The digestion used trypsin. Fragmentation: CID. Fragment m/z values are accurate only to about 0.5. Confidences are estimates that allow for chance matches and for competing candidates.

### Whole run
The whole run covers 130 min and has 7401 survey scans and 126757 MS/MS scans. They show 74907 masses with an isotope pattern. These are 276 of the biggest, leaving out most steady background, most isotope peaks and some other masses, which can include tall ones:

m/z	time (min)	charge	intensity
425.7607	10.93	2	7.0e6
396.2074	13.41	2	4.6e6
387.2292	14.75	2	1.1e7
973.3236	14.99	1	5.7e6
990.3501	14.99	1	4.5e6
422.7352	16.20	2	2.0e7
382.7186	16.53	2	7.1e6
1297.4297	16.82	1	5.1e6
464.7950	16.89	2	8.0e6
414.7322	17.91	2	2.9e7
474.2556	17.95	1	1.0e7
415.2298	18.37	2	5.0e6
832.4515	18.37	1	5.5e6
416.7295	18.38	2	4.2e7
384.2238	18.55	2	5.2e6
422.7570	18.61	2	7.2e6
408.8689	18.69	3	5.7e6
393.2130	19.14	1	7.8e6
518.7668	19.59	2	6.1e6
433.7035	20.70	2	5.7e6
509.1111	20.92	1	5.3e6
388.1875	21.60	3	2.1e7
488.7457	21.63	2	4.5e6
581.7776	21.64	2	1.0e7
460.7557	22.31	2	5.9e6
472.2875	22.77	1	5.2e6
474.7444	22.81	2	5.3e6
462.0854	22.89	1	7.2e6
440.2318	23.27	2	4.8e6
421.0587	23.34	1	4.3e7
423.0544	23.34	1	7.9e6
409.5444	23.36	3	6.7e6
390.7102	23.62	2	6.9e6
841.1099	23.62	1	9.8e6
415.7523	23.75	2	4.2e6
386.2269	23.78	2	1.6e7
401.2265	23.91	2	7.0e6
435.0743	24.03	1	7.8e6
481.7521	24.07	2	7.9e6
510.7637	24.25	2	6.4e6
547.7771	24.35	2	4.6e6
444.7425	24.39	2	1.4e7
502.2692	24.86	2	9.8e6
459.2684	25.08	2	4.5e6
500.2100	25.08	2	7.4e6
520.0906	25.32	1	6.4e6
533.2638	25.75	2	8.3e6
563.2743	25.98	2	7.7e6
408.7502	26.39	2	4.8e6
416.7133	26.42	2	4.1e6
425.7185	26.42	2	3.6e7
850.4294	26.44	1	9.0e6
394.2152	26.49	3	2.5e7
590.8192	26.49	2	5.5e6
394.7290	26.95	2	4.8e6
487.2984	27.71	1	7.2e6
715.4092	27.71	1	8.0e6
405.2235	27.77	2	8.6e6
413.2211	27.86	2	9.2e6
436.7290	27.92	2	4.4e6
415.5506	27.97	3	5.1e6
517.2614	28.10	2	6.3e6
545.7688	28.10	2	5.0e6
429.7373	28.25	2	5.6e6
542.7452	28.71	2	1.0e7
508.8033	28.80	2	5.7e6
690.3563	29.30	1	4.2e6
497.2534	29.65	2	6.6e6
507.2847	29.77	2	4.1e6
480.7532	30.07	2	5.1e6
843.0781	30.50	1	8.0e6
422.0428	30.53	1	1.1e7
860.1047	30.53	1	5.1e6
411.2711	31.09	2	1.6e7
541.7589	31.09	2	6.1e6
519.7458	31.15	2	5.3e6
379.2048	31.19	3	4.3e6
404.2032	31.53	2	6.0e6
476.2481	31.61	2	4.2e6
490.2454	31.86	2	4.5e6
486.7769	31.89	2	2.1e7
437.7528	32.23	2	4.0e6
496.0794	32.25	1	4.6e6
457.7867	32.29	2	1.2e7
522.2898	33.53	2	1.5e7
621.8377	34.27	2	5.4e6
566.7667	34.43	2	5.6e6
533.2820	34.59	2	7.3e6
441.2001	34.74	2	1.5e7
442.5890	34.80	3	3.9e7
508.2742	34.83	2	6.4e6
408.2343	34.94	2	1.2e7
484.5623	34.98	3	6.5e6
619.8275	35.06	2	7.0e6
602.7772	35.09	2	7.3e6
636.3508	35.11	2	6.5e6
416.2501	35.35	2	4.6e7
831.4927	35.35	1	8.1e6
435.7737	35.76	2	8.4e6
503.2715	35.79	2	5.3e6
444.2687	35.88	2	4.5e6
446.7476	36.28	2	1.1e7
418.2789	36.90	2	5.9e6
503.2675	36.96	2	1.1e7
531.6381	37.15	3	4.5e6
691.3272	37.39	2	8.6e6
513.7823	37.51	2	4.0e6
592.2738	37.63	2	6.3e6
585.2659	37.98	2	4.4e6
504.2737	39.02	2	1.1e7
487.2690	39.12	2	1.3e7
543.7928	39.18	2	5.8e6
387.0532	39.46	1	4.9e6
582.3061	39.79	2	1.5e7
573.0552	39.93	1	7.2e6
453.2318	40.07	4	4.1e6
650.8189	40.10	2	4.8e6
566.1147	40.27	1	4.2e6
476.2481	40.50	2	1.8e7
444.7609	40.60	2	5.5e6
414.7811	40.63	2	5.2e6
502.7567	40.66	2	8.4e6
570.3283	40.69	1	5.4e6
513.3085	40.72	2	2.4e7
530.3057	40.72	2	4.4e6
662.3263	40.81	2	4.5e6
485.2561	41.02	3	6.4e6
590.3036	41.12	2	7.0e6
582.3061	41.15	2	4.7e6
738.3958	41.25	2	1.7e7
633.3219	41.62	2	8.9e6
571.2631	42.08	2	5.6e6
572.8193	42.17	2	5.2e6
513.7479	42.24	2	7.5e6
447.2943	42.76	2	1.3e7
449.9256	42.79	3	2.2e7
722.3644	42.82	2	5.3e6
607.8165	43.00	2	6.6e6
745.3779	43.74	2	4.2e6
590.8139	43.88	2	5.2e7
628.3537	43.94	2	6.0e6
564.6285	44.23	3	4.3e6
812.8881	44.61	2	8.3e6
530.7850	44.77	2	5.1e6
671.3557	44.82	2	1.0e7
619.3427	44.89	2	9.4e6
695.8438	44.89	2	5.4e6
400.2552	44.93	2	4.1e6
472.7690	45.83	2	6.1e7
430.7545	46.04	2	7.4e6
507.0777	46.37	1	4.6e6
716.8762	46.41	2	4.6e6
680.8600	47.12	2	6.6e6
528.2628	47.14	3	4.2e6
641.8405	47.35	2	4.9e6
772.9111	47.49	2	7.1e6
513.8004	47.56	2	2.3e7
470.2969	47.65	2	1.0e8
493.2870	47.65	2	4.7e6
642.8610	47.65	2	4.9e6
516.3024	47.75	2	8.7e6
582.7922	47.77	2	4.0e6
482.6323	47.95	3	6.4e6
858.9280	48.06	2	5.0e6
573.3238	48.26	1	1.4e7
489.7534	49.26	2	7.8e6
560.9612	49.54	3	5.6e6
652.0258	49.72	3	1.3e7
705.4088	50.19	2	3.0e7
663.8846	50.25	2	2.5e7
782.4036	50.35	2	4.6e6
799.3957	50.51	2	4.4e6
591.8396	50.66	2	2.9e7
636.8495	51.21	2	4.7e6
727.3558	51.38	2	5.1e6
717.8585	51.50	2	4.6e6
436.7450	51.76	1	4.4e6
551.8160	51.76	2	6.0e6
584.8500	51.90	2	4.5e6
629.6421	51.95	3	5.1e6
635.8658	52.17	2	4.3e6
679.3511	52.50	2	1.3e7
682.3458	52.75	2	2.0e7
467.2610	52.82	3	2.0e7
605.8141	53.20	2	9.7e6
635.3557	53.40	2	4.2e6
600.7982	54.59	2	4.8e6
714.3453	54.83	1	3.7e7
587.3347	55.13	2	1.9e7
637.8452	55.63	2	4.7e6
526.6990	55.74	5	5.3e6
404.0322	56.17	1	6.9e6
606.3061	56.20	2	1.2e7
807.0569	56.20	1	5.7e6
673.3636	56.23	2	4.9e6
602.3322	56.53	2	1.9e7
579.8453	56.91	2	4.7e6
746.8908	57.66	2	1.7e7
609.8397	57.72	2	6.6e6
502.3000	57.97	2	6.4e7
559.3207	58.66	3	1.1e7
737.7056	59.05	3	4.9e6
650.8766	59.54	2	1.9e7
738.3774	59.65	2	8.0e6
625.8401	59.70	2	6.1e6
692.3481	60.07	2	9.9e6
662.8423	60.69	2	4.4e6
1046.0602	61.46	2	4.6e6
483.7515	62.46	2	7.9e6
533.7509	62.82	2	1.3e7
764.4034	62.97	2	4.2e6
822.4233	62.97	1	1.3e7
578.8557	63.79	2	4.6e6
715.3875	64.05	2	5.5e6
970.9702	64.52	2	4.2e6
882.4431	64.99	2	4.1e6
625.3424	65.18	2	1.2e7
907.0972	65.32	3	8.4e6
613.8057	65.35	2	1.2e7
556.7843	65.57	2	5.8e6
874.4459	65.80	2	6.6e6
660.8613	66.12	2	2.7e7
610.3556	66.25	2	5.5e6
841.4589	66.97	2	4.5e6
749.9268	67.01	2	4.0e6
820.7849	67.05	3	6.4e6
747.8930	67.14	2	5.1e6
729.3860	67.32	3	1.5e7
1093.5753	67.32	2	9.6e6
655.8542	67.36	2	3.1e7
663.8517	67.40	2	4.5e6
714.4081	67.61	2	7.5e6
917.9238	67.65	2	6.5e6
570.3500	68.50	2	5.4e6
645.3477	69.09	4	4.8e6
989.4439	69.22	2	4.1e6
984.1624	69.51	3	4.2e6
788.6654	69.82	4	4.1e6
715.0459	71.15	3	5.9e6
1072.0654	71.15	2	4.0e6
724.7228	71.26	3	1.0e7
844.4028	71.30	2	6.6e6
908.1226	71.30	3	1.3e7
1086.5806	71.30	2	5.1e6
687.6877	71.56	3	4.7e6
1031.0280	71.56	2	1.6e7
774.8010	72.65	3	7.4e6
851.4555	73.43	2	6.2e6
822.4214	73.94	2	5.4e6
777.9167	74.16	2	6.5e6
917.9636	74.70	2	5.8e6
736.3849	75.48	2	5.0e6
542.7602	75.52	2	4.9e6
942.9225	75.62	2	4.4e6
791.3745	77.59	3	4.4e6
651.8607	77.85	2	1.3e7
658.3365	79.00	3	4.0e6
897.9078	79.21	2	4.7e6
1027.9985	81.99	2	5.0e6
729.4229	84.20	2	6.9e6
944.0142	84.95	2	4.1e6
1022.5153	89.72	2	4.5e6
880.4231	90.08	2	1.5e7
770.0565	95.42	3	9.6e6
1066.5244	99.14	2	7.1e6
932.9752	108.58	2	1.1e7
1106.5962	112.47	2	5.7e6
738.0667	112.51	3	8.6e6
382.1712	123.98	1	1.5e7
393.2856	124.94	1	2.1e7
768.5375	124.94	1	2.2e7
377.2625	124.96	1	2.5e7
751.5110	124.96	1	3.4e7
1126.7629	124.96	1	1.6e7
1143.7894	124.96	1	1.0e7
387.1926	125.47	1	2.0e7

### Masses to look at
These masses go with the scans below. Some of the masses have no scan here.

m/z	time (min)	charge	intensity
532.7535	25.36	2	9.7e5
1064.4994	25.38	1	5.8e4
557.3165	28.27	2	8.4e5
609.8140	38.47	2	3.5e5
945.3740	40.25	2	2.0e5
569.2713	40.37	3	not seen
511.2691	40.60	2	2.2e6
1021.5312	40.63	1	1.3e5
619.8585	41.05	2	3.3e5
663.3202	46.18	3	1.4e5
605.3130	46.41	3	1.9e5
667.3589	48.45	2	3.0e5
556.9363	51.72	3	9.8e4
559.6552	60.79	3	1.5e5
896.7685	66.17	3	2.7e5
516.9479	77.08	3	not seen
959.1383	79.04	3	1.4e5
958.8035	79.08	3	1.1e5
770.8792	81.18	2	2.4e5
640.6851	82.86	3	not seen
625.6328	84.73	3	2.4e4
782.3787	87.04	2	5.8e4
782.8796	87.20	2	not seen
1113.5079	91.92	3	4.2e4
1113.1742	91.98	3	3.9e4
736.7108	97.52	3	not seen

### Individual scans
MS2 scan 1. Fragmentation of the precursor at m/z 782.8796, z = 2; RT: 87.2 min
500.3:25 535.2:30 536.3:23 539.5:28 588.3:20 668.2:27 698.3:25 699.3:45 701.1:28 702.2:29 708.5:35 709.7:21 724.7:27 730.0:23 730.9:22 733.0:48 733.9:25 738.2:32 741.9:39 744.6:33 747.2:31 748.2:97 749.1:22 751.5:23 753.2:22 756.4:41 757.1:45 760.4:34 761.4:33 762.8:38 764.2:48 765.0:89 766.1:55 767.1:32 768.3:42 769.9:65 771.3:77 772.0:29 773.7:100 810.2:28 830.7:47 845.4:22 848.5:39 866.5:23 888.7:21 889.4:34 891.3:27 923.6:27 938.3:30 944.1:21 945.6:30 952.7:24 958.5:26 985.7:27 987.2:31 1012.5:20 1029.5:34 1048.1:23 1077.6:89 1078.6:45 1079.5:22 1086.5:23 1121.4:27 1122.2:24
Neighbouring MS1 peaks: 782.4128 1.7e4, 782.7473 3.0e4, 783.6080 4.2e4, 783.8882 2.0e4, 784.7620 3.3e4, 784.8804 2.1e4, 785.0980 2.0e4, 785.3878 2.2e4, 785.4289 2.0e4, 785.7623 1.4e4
Possible peptides:
1. EFLSELFYSIC(+57.02)R with an M+1 precursor [60%]
2. something unlisted [40%]
Ions assigned:
mz,ion
535.2,y4
588.3,b5-H2O
698.3,y5
773.7,p-H2O 2+
845.4,y6
866.5,b7
958.5,y7
1029.5,b8

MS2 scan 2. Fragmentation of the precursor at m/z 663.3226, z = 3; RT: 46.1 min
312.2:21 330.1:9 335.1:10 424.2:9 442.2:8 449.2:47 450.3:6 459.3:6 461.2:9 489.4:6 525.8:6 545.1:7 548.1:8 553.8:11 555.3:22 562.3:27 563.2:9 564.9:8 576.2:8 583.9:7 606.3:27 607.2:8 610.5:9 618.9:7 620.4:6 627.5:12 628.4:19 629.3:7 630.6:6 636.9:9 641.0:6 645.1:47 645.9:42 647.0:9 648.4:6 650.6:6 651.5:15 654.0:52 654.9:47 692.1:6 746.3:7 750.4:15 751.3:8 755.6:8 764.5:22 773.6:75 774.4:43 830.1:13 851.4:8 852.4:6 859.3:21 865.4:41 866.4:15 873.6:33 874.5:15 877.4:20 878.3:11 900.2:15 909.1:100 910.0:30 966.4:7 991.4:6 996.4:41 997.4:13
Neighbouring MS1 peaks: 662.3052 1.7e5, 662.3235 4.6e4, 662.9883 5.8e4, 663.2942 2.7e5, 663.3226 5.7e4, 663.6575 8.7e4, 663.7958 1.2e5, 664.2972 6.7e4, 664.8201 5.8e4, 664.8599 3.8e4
Possible peptides:
1. AVASLPDSHTADDTFQGVR with an M+1 precursor [99%]
Ions assigned:
mz,ion
424.2,b5-H2O
459.3,y4
525.8,b11 2+
553.8,y15 3+
555.3,y10 2+
606.3,y5
607.2,y5 M+1
641.0,b13 2+
773.6,y14 2+
830.1,y15 2+
873.6,y16 2+
909.1,y17 2+

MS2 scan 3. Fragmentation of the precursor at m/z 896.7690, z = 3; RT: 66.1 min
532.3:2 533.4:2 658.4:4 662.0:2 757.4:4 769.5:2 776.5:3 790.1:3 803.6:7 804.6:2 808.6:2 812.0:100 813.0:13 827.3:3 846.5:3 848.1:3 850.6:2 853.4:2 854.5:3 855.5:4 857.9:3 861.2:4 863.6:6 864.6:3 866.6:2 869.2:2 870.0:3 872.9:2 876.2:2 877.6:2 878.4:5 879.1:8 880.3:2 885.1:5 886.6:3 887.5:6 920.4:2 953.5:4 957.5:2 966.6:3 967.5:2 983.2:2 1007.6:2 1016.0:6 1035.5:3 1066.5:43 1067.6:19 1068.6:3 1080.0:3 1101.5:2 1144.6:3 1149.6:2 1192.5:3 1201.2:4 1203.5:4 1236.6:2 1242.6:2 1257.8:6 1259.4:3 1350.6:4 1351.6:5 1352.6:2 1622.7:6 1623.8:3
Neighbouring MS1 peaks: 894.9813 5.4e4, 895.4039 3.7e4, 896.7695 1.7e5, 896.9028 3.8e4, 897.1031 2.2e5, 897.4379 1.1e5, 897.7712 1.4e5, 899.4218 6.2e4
Possible peptides:
1. VGSHITEATGIPC(+57.02)ESNDYVQELLR [99%]
Ions assigned:
mz,ion
658.4,y5
757.4,y6
812.0,y13 2+
827.3,b16 2+
920.4,y7
953.5,b10
966.6,b18 2+
1016.0,b19 2+
1035.5,y8
1066.5,b11
1067.6,b11 M+1
1080.0,b20 2+
1144.6,b21 2+
1149.6,y9
1201.2,b22 2+
1236.6,y10
1622.7,y13
1623.8,y13 M+1

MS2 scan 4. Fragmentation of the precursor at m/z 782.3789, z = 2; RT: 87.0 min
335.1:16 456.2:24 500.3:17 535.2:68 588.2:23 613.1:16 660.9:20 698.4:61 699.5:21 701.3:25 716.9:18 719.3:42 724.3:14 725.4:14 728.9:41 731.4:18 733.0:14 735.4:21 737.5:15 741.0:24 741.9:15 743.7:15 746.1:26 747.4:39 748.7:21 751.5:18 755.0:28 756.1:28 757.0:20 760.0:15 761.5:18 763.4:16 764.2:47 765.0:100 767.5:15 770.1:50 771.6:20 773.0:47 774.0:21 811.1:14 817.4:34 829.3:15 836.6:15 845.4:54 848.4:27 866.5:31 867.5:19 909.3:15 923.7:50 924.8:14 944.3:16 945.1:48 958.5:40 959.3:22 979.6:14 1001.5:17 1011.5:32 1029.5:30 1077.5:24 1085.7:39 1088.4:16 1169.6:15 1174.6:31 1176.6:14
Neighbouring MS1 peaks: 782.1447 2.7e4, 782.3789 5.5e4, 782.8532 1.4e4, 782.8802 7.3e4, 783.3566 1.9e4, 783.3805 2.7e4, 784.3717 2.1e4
Possible peptides:
1. EFLSELFYSIC(+57.02)R [99%]
Ions assigned:
mz,ion
335.1,y2
535.2,y4
588.2,b5-H2O
698.4,y5
699.5,y5 M+1
701.3,b6-H2O
719.3,b6
845.4,y6
848.4,b7-H2O
866.5,b7
867.5,b7 M+1
958.5,y7
959.3,y7 M+1
1011.5,b8-H2O
1029.5,b8
1174.6,y9

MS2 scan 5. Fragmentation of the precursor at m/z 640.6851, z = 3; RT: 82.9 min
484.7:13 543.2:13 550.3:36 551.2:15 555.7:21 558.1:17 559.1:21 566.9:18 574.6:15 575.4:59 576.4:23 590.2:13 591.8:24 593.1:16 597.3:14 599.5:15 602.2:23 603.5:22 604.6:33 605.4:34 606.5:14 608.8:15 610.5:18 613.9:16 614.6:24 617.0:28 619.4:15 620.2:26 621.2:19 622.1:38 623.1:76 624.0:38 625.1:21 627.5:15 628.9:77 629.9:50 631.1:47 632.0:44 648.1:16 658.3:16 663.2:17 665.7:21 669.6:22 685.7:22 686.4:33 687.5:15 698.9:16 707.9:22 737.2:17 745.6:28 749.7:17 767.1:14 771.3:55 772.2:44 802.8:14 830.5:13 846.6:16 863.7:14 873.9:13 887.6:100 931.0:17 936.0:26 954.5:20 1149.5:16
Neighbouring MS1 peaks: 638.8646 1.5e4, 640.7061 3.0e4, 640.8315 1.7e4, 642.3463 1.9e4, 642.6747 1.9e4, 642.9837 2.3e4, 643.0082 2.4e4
Possible peptides:
1. RAEAMVLPLEFLQQFK [99%]
Ions assigned:
mz,ion
550.3,y4
551.2,y4 M+1
555.7,b10 2+
559.1,b5
575.4,y9 2+
658.3,b6
663.2,y5
771.3,b7
887.6,b15 2+
1149.5,y9

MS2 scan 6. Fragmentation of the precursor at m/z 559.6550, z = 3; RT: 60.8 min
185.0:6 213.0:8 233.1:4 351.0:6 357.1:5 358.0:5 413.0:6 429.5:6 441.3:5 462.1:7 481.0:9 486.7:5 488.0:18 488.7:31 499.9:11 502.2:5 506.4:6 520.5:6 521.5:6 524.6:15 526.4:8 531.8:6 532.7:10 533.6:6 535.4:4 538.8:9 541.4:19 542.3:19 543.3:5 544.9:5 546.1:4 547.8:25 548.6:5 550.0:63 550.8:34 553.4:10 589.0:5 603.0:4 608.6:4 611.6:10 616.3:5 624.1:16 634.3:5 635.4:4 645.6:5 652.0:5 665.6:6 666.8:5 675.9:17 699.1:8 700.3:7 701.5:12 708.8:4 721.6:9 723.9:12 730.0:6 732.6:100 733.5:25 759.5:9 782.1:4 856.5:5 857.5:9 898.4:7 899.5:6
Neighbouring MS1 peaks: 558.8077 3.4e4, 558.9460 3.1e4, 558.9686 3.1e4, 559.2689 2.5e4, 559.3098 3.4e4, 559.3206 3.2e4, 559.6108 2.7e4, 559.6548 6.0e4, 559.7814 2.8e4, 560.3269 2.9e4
Possible peptides: no reliable match

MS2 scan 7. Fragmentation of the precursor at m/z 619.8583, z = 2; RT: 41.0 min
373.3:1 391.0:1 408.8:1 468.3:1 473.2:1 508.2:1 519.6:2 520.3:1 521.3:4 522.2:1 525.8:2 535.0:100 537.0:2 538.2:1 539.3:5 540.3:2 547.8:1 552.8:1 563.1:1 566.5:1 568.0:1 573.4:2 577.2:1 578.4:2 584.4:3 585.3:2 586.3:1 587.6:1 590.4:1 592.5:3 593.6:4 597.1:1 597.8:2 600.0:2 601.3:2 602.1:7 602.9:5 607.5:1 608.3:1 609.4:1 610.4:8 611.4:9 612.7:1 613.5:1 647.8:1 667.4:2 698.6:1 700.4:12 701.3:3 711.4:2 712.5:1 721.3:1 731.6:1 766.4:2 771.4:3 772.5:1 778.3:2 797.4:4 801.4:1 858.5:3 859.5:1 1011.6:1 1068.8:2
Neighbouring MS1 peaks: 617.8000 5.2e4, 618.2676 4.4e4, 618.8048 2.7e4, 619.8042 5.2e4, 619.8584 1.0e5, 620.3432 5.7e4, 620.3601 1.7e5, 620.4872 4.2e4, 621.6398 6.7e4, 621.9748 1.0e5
Possible peptides:
1. GIPLSAPAASQVK [99%]
Ions assigned:
mz,ion
521.3,b6-H2O
522.2,b6-H2O M+1
525.8,y11-H2O 2+
535.0,y11 2+
539.3,b6
540.3,b6 M+1
700.4,y7
701.3,y7 M+1
771.4,y8
772.5,y8 M+1
778.3,b9
858.5,y9
859.5,y9 M+1

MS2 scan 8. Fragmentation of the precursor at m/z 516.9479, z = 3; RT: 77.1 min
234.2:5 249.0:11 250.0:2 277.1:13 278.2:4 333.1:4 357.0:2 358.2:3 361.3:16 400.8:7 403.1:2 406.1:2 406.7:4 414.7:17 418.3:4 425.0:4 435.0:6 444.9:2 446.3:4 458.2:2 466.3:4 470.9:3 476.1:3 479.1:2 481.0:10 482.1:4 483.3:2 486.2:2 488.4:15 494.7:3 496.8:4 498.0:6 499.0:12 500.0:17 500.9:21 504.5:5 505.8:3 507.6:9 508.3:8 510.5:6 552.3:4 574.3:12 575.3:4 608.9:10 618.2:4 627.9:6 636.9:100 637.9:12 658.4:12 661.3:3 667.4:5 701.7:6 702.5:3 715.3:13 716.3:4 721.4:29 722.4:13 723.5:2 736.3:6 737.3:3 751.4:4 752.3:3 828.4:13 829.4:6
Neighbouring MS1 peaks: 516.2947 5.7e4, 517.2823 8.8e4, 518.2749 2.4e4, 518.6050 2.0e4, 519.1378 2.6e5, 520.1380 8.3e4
Possible peptides:
1. YLPEDPLFQLVSK [99%]
Ions assigned:
mz,ion
234.2,y2
249.0,a2
277.1,b2
333.1,y3
361.3,y6 2+
414.7,b7 2+
446.3,y4
466.3,y8 2+
488.4,b8 2+
574.3,y5
575.3,y5 M+1
608.9,b10 2+
618.2,b5
636.9,y11 2+
658.4,b11 2+
715.3,b6
716.3,b6 M+1
721.4,y6
722.4,y6 M+1
828.4,b7
829.4,b7 M+1

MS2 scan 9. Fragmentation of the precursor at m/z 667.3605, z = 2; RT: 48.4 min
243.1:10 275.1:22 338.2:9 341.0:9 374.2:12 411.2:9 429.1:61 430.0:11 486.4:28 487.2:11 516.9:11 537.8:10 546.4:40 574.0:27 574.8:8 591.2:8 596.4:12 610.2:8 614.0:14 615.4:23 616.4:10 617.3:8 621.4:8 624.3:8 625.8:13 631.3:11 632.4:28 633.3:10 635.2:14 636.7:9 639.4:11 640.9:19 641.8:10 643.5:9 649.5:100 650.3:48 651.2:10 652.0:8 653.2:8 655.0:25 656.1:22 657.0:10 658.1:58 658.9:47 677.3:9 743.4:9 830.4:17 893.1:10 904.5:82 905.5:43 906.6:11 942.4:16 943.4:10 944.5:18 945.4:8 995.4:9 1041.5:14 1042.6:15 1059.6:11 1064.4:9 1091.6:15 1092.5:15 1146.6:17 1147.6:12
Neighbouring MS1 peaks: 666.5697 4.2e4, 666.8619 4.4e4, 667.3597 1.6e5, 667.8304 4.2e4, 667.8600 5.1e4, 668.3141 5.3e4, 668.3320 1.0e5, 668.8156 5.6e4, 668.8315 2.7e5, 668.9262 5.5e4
Possible peptides:
1. ELFNSQQIVGAK [98%]
Ions assigned:
mz,ion
243.1,b2
275.1,y3
374.2,y4
546.4,y10 2+
591.2,b5
615.4,y6
616.4,y6 M+1
658.1,p-H2O 2+
743.4,y7
830.4,y8
942.4,b8-H2O
944.5,y9
945.4,y9 M+1
1041.5,b9-H2O
1042.6,b9-NH3
1059.6,b9
1091.6,y10

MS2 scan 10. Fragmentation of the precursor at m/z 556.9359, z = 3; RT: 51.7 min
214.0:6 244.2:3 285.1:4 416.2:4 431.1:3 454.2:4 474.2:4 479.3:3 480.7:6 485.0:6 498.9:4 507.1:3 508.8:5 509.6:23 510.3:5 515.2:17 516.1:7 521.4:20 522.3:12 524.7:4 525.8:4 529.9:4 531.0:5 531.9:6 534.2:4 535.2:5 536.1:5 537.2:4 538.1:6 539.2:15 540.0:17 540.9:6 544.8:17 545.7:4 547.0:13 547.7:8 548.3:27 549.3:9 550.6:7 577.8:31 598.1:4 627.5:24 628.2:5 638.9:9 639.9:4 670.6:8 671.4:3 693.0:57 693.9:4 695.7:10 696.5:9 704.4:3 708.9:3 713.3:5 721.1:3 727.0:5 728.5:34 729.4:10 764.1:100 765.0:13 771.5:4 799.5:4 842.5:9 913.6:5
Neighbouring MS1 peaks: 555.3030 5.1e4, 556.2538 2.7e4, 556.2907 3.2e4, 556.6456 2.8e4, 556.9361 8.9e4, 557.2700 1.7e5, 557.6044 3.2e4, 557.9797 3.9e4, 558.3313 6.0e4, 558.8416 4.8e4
Possible peptides:
1. AAAAMVGHPEWEFPR [99%]
Ions assigned:
mz,ion
214.0,b3
285.1,b4
416.2,b5
509.6,y13 3+
515.2,b6
516.1,b6 M+1
548.3,y4
577.8,y9 2+
627.5,y10 2+
693.0,y11 2+
728.5,y12 2+
764.1,y13 2+
799.5,y14 2+

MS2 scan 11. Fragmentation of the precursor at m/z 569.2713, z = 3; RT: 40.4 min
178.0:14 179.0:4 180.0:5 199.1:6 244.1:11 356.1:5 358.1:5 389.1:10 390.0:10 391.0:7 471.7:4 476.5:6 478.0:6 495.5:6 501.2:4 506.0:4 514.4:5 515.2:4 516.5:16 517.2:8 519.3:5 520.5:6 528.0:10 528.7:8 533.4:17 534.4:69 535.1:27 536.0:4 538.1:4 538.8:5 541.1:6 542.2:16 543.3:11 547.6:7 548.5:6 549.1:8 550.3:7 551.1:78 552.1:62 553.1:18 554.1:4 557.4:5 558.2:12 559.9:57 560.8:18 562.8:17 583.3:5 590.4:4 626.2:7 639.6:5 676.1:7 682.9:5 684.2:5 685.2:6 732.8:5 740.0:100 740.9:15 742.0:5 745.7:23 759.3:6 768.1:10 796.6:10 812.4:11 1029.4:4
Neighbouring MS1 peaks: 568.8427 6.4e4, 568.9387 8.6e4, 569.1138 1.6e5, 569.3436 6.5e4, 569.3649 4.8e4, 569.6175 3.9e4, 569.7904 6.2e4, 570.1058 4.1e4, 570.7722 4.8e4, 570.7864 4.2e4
Possible peptides: no reliable match

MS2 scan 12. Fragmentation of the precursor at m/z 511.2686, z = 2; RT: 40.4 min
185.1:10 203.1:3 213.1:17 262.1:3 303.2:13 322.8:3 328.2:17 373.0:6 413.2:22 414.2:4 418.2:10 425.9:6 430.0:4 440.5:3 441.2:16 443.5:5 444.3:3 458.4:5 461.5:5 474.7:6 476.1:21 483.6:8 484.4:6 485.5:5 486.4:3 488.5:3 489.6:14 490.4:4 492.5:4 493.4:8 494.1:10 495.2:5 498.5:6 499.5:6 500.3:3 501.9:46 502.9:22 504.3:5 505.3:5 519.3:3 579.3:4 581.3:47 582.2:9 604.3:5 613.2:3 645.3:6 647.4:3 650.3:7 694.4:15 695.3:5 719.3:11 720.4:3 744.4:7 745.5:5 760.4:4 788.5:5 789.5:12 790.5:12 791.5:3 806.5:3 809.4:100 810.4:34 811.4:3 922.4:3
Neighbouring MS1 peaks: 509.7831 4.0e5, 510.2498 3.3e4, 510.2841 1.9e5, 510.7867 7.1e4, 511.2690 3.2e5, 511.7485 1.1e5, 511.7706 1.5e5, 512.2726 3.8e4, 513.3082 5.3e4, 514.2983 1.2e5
Possible peptides:
1. VLDIYDQR [99%]
Ions assigned:
mz,ion
185.1,a2
213.1,b2
303.2,y2
328.2,b3
418.2,y3
441.2,b4
501.9,p-H2O 2+
581.3,y4
582.2,y4 M+1
604.3,b5
694.4,y5
695.3,y5 M+1
719.3,b6
720.4,b6 M+1
809.4,y6
810.4,y6 M+1
922.4,y7

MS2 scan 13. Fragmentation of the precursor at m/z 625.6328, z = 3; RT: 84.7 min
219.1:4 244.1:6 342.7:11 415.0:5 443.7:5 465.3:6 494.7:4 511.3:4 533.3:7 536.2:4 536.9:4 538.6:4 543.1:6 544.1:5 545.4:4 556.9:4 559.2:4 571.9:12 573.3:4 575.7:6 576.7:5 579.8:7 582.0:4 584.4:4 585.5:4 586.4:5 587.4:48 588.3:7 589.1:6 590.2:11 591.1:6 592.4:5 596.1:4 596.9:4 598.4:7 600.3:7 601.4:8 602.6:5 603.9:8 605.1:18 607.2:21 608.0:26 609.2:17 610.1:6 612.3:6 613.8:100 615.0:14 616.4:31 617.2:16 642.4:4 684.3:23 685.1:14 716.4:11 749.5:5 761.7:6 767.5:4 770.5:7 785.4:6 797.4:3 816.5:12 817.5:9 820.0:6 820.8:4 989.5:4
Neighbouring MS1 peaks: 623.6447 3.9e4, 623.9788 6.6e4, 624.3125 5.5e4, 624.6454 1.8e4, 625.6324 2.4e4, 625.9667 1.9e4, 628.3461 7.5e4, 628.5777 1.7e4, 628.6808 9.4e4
Possible peptides:
1. FAVFDFDFTTPEDVPK [99%]
Ions assigned:
mz,ion
219.1,b2
244.1,y2
342.7,y6 2+
443.7,y8 2+
465.3,b4
587.4,y5
588.3,y5 M+1
684.3,y6
685.1,y6 M+1
785.4,y7
816.5,b14 2+
989.5,b8

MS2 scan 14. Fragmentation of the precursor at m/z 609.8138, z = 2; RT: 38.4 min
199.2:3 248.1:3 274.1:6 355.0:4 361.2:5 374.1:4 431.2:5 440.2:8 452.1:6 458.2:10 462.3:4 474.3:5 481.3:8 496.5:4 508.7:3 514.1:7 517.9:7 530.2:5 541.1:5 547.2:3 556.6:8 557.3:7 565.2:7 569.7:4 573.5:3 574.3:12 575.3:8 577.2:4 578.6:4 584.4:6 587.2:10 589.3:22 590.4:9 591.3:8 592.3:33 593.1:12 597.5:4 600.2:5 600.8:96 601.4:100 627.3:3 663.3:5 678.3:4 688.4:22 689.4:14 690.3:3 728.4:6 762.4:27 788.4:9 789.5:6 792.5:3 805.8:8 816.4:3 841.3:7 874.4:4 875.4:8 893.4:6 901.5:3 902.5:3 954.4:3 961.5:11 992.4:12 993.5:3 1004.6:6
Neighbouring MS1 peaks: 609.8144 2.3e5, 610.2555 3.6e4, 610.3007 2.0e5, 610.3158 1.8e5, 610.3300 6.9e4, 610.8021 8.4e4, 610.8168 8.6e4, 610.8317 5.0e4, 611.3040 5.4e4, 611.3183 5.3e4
Possible peptides:
1. QESGEVDILTK [95%]
Ions assigned:
mz,ion
248.1,y2
361.2,y3
374.1,a4
474.3,y4
481.3,y9 2+
589.3,y5
590.4,y5 M+1
600.8,p-H2O 2+
688.4,y6
841.3,b8-NH3
874.4,y8
954.4,b9-NH3
961.5,y9

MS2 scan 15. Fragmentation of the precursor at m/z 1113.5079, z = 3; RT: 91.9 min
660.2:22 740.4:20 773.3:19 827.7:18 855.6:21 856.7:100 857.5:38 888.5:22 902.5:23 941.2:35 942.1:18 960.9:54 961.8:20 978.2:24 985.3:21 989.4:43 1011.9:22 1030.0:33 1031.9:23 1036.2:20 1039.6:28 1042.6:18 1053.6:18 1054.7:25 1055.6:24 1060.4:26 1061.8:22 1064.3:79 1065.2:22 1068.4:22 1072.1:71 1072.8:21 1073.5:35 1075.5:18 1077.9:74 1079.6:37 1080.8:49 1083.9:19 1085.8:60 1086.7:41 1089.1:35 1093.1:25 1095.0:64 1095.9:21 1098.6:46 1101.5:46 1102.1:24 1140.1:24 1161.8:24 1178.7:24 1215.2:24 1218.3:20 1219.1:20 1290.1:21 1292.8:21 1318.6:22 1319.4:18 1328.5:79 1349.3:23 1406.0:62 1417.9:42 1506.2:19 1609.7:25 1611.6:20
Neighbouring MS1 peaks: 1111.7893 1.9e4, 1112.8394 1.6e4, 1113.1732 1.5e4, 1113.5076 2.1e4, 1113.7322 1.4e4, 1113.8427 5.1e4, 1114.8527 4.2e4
Possible peptides:
1. YGNPPIFITEN(+0.98)GIADVDSDPTMTDPLDDWK with an M+1 precursor [60%]
2. something unlisted [40%]
Ions assigned:
mz,ion
773.3,y6
888.5,y7
902.5,b8
960.9,y17 2+
989.4,y8
1318.6,y11
1319.4,y11 M+1
1417.9,b13

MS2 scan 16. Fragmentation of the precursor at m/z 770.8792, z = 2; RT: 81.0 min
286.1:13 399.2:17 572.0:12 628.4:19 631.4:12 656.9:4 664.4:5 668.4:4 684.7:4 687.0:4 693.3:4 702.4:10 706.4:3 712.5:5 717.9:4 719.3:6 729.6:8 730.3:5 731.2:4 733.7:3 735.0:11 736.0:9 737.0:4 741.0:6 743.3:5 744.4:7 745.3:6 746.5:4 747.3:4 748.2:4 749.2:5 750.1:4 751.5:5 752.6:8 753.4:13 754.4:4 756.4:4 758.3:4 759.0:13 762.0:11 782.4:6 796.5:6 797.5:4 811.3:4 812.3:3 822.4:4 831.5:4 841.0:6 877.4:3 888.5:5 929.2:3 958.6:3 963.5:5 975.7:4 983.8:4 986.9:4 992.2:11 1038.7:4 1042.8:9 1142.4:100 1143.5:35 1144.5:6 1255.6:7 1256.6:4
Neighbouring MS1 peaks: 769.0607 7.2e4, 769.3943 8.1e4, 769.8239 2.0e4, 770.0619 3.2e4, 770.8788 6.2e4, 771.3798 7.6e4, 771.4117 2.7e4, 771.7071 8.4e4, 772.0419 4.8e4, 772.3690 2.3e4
Possible peptides:
1. DGLLPSFFSDVSEK [90%]
Ions assigned:
mz,ion
286.1,b3
399.2,b4
572.0,y10 2+
628.4,y11 2+
664.4,y6
702.4,a7
712.5,b7-H2O
762.0,p-H2O 2+
811.3,y7
877.4,b8
1142.4,y10
1143.5,y10 M+1
1255.6,y11
1256.6,y11 M+1

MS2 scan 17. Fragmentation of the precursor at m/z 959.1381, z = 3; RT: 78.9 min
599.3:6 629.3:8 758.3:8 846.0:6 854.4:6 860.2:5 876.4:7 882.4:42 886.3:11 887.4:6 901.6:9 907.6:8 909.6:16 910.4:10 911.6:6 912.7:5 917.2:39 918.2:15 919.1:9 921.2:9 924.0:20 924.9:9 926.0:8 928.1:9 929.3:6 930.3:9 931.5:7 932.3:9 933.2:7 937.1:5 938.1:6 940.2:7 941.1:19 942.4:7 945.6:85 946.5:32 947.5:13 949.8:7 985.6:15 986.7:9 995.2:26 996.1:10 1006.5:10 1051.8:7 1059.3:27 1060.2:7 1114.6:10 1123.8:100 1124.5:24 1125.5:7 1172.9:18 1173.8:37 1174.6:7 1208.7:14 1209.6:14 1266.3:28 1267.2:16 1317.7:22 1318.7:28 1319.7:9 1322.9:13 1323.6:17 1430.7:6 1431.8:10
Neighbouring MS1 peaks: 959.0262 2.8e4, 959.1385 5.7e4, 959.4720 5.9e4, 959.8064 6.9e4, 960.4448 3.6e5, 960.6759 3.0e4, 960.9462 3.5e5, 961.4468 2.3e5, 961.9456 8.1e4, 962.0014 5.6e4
Possible peptides:
1. MVLDAVEQVGGIYLVTADHGNAEDMVK with an M+1 precursor [90%]
Ions assigned:
mz,ion
629.3,b6
758.3,b7
882.4,y25 3+
886.3,b8
887.4,b8 M+1
917.2,y17 2+
938.1,b18 2+
945.6,y18 2+
985.6,b9
986.7,b9 M+1
995.2,y19 2+
1006.5,b19 2+
1059.3,y20 2+
1123.8,y21 2+
1208.7,y23 2+
1266.3,y24 2+
1322.9,y25 2+

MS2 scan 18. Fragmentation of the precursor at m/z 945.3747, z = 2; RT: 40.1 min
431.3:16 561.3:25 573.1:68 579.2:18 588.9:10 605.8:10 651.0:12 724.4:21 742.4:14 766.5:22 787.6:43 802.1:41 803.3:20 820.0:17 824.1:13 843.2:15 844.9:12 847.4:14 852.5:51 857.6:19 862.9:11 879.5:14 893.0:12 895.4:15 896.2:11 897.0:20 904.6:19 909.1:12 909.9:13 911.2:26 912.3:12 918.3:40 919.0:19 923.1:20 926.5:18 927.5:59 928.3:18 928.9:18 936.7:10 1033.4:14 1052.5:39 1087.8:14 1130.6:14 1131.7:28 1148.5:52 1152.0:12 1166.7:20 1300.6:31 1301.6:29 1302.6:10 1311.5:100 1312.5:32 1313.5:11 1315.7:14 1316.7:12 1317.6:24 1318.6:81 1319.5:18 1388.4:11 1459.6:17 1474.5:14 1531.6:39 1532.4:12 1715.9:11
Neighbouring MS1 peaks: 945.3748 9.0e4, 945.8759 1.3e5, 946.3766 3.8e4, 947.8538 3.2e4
Possible peptides:
1. DATAGYYDDDDDAANAAR [99%]
Ions assigned:
mz,ion
431.3,y4
561.3,b6-H2O
573.1,y6
579.2,b6
724.4,b7-H2O
742.4,b7
766.5,y14 2+
802.1,y15 2+
852.5,y16 2+
918.3,y9
1033.4,y10
1148.5,y11
1311.5,y12
1312.5,y12 M+1
1317.6,b12
1388.4,b13
1459.6,b14
1474.5,y13
1531.6,y14
1532.4,y14 M+1

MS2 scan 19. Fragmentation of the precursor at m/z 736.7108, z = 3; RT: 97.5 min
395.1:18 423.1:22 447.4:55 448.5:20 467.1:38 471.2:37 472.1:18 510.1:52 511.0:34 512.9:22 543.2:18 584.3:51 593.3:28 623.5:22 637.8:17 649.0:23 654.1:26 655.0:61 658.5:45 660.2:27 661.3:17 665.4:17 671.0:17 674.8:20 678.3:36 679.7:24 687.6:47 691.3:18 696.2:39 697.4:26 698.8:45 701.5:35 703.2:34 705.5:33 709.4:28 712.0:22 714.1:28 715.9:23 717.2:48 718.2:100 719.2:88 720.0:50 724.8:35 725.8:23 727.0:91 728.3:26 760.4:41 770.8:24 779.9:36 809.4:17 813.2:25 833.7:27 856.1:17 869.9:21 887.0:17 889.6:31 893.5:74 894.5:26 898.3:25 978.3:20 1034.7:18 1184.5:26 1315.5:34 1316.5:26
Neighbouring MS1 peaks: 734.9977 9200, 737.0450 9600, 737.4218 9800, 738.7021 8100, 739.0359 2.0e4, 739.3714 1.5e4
Possible peptides:
1. LDLSNYAMEFMPVILPQAR [90%]
Ions assigned:
mz,ion
447.4,y8 2+
471.2,y4
512.9,y9 2+
543.2,b5
584.3,y5
658.5,b11 2+
813.2,b14 2+
833.7,y14 2+
869.9,b15 2+
893.5,y8
894.5,y8 M+1
1184.5,b10
1315.5,b11
1316.5,b11 M+1

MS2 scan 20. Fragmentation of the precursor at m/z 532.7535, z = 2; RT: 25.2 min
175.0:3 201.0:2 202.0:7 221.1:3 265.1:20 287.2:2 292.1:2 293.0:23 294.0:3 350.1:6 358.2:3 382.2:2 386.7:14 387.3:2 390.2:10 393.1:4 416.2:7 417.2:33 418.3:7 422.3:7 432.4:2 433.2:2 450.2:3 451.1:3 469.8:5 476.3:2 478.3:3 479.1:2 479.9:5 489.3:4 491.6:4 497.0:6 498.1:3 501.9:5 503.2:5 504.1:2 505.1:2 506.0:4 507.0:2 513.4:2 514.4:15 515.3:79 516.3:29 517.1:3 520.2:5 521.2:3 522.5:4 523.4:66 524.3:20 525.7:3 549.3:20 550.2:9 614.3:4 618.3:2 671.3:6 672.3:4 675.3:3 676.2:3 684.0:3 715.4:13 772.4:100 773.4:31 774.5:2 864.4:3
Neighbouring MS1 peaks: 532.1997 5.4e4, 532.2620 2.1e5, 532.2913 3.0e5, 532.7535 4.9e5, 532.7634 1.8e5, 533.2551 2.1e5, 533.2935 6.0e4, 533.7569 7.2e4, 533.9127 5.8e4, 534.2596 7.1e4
Possible peptides:
1. YEGPEVNTR [99%]
Ions assigned:
mz,ion
175.0,y1
265.1,a2
293.0,b2
350.1,b3
386.7,y7 2+
390.2,y3
489.3,y4
523.4,p-H2O 2+
618.3,y5
675.3,b6
715.4,y6
772.4,y7
773.4,y7 M+1

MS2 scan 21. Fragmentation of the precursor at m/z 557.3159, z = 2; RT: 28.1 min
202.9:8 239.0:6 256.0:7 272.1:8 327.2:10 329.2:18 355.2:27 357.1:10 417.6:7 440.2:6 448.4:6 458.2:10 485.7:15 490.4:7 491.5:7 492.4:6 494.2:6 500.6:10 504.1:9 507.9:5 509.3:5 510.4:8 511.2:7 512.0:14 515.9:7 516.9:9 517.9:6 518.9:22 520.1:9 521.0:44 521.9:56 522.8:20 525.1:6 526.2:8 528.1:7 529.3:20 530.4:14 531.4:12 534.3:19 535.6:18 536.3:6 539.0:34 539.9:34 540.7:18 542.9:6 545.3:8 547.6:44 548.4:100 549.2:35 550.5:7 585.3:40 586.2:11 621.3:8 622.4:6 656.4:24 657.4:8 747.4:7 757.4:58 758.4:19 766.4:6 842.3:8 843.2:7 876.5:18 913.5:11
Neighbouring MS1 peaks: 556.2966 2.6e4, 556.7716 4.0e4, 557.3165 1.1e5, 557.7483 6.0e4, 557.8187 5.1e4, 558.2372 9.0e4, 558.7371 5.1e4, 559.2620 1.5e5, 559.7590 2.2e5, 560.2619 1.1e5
Possible peptides:
1. LSGVTAPGQGVK [75%]
2. something unlisted [25%]
Ions assigned:
mz,ion
357.1,b4
440.2,b5-H2O
458.2,b5
529.3,b6
548.4,p-H2O 2+
549.2,p-NH3 2+
585.3,y6
586.2,y6 M+1
656.4,y7
657.4,y7 M+1
757.4,y8
758.4,y8 M+1
913.5,y10

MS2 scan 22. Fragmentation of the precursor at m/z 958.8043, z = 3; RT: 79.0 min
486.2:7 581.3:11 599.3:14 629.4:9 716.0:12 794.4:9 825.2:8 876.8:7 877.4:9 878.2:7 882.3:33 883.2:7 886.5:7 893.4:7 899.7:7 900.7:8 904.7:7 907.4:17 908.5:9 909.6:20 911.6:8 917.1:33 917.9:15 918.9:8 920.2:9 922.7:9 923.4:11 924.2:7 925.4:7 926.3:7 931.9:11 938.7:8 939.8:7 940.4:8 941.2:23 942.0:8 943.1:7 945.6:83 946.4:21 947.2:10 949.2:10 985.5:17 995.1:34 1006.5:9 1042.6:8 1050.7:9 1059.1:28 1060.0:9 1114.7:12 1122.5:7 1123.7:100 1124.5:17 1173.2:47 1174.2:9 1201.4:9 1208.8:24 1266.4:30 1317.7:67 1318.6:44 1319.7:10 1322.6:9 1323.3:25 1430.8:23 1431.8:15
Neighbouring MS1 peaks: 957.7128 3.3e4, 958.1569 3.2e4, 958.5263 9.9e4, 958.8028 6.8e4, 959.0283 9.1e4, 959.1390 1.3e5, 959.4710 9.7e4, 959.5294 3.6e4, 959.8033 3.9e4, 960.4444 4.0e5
Possible peptides:
1. MVLDAVEQVGGIYLVTADHGNAEDMVK [90%]
Ions assigned:
mz,ion
629.4,b6
794.4,b15 2+
882.3,y25 3+
886.5,b8
917.1,y17 2+
945.6,y18 2+
985.5,b9
995.1,y19 2+
1006.5,b19 2+
1042.6,b10
1059.1,y20 2+
1114.7,y21-H2O 2+
1123.7,y21 2+
1173.2,y22 2+
1208.8,y23 2+
1266.4,y24 2+
1322.6,y25 2+

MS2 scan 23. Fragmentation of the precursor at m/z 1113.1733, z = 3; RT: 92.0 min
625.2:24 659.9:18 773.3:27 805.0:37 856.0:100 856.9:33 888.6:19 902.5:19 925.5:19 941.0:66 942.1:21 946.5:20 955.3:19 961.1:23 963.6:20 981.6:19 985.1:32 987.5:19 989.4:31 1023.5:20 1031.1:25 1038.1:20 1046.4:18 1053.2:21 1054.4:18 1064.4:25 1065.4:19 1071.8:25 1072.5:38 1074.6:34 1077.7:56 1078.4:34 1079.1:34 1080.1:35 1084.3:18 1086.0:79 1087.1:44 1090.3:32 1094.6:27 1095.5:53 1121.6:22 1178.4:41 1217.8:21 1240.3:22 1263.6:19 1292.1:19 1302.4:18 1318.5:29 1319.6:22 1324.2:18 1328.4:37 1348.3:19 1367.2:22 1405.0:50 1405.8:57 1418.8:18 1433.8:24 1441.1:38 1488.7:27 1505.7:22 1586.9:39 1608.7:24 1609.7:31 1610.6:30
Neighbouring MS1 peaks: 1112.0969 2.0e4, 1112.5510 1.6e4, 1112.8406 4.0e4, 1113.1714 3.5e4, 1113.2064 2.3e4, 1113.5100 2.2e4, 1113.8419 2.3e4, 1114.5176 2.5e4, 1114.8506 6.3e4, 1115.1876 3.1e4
Possible peptides:
1. YGNPPIFITEN(+0.98)GIADVDSDPTMTDPLDDWK [60%]
2. YGN(+0.98)PPIFITENGIADVDSDPTMTDPLDDWK [10%]
3. something unlisted [30%]
The peaks do not settle the modification site.
Ions assigned for the first candidate:
mz,ion
625.2,b6-NH3
659.9,y11 2+
773.3,y6
888.6,y7
902.5,b8
925.5,y16 2+
961.1,y17 2+
989.4,y8
1046.4,y19 2+
1318.5,y11
1319.6,y11 M+1
1405.0,y25 2+
1433.8,y12
1488.7,b14

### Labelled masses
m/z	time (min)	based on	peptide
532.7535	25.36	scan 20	YEGPEVNTR
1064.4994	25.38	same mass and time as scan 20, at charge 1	YEGPEVNTR
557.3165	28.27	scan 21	LSGVTAPGQGVK (uncertain)
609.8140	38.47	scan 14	QESGEVDILTK
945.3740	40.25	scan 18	DATAGYYDDDDDAANAAR
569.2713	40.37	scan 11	unknown
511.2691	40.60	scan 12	VLDIYDQR
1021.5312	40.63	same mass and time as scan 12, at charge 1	VLDIYDQR
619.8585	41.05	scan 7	GIPLSAPAASQVK
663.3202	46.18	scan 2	AVASLPDSHTADDTFQGVR with an M+1 precursor
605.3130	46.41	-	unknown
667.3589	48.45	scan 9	ELFNSQQIVGAK
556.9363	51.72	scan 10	AAAAMVGHPEWEFPR
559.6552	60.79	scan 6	unknown
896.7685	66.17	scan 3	VGSHITEATGIPC(+57.02)ESNDYVQELLR
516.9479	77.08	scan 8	YLPEDPLFQLVSK
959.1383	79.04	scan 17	MVLDAVEQVGGIYLVTADHGNAEDMVK with an M+1 precursor
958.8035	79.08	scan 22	MVLDAVEQVGGIYLVTADHGNAEDMVK
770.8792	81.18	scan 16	DGLLPSFFSDVSEK
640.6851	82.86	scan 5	RAEAMVLPLEFLQQFK
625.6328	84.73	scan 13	FAVFDFDFTTPEDVPK
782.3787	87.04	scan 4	EFLSELFYSIC(+57.02)R
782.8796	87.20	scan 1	EFLSELFYSIC(+57.02)R with an M+1 precursor (uncertain)
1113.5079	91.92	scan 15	YGNPPIFITEN(+0.98)GIADVDSDPTMTDPLDDWK with an M+1 precursor (uncertain)
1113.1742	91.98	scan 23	YGNPPIFITEN(+0.98)GIADVDSDPTMTDPLDDWK (uncertain)
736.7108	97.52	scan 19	LDLSNYAMEFMPVILPQAR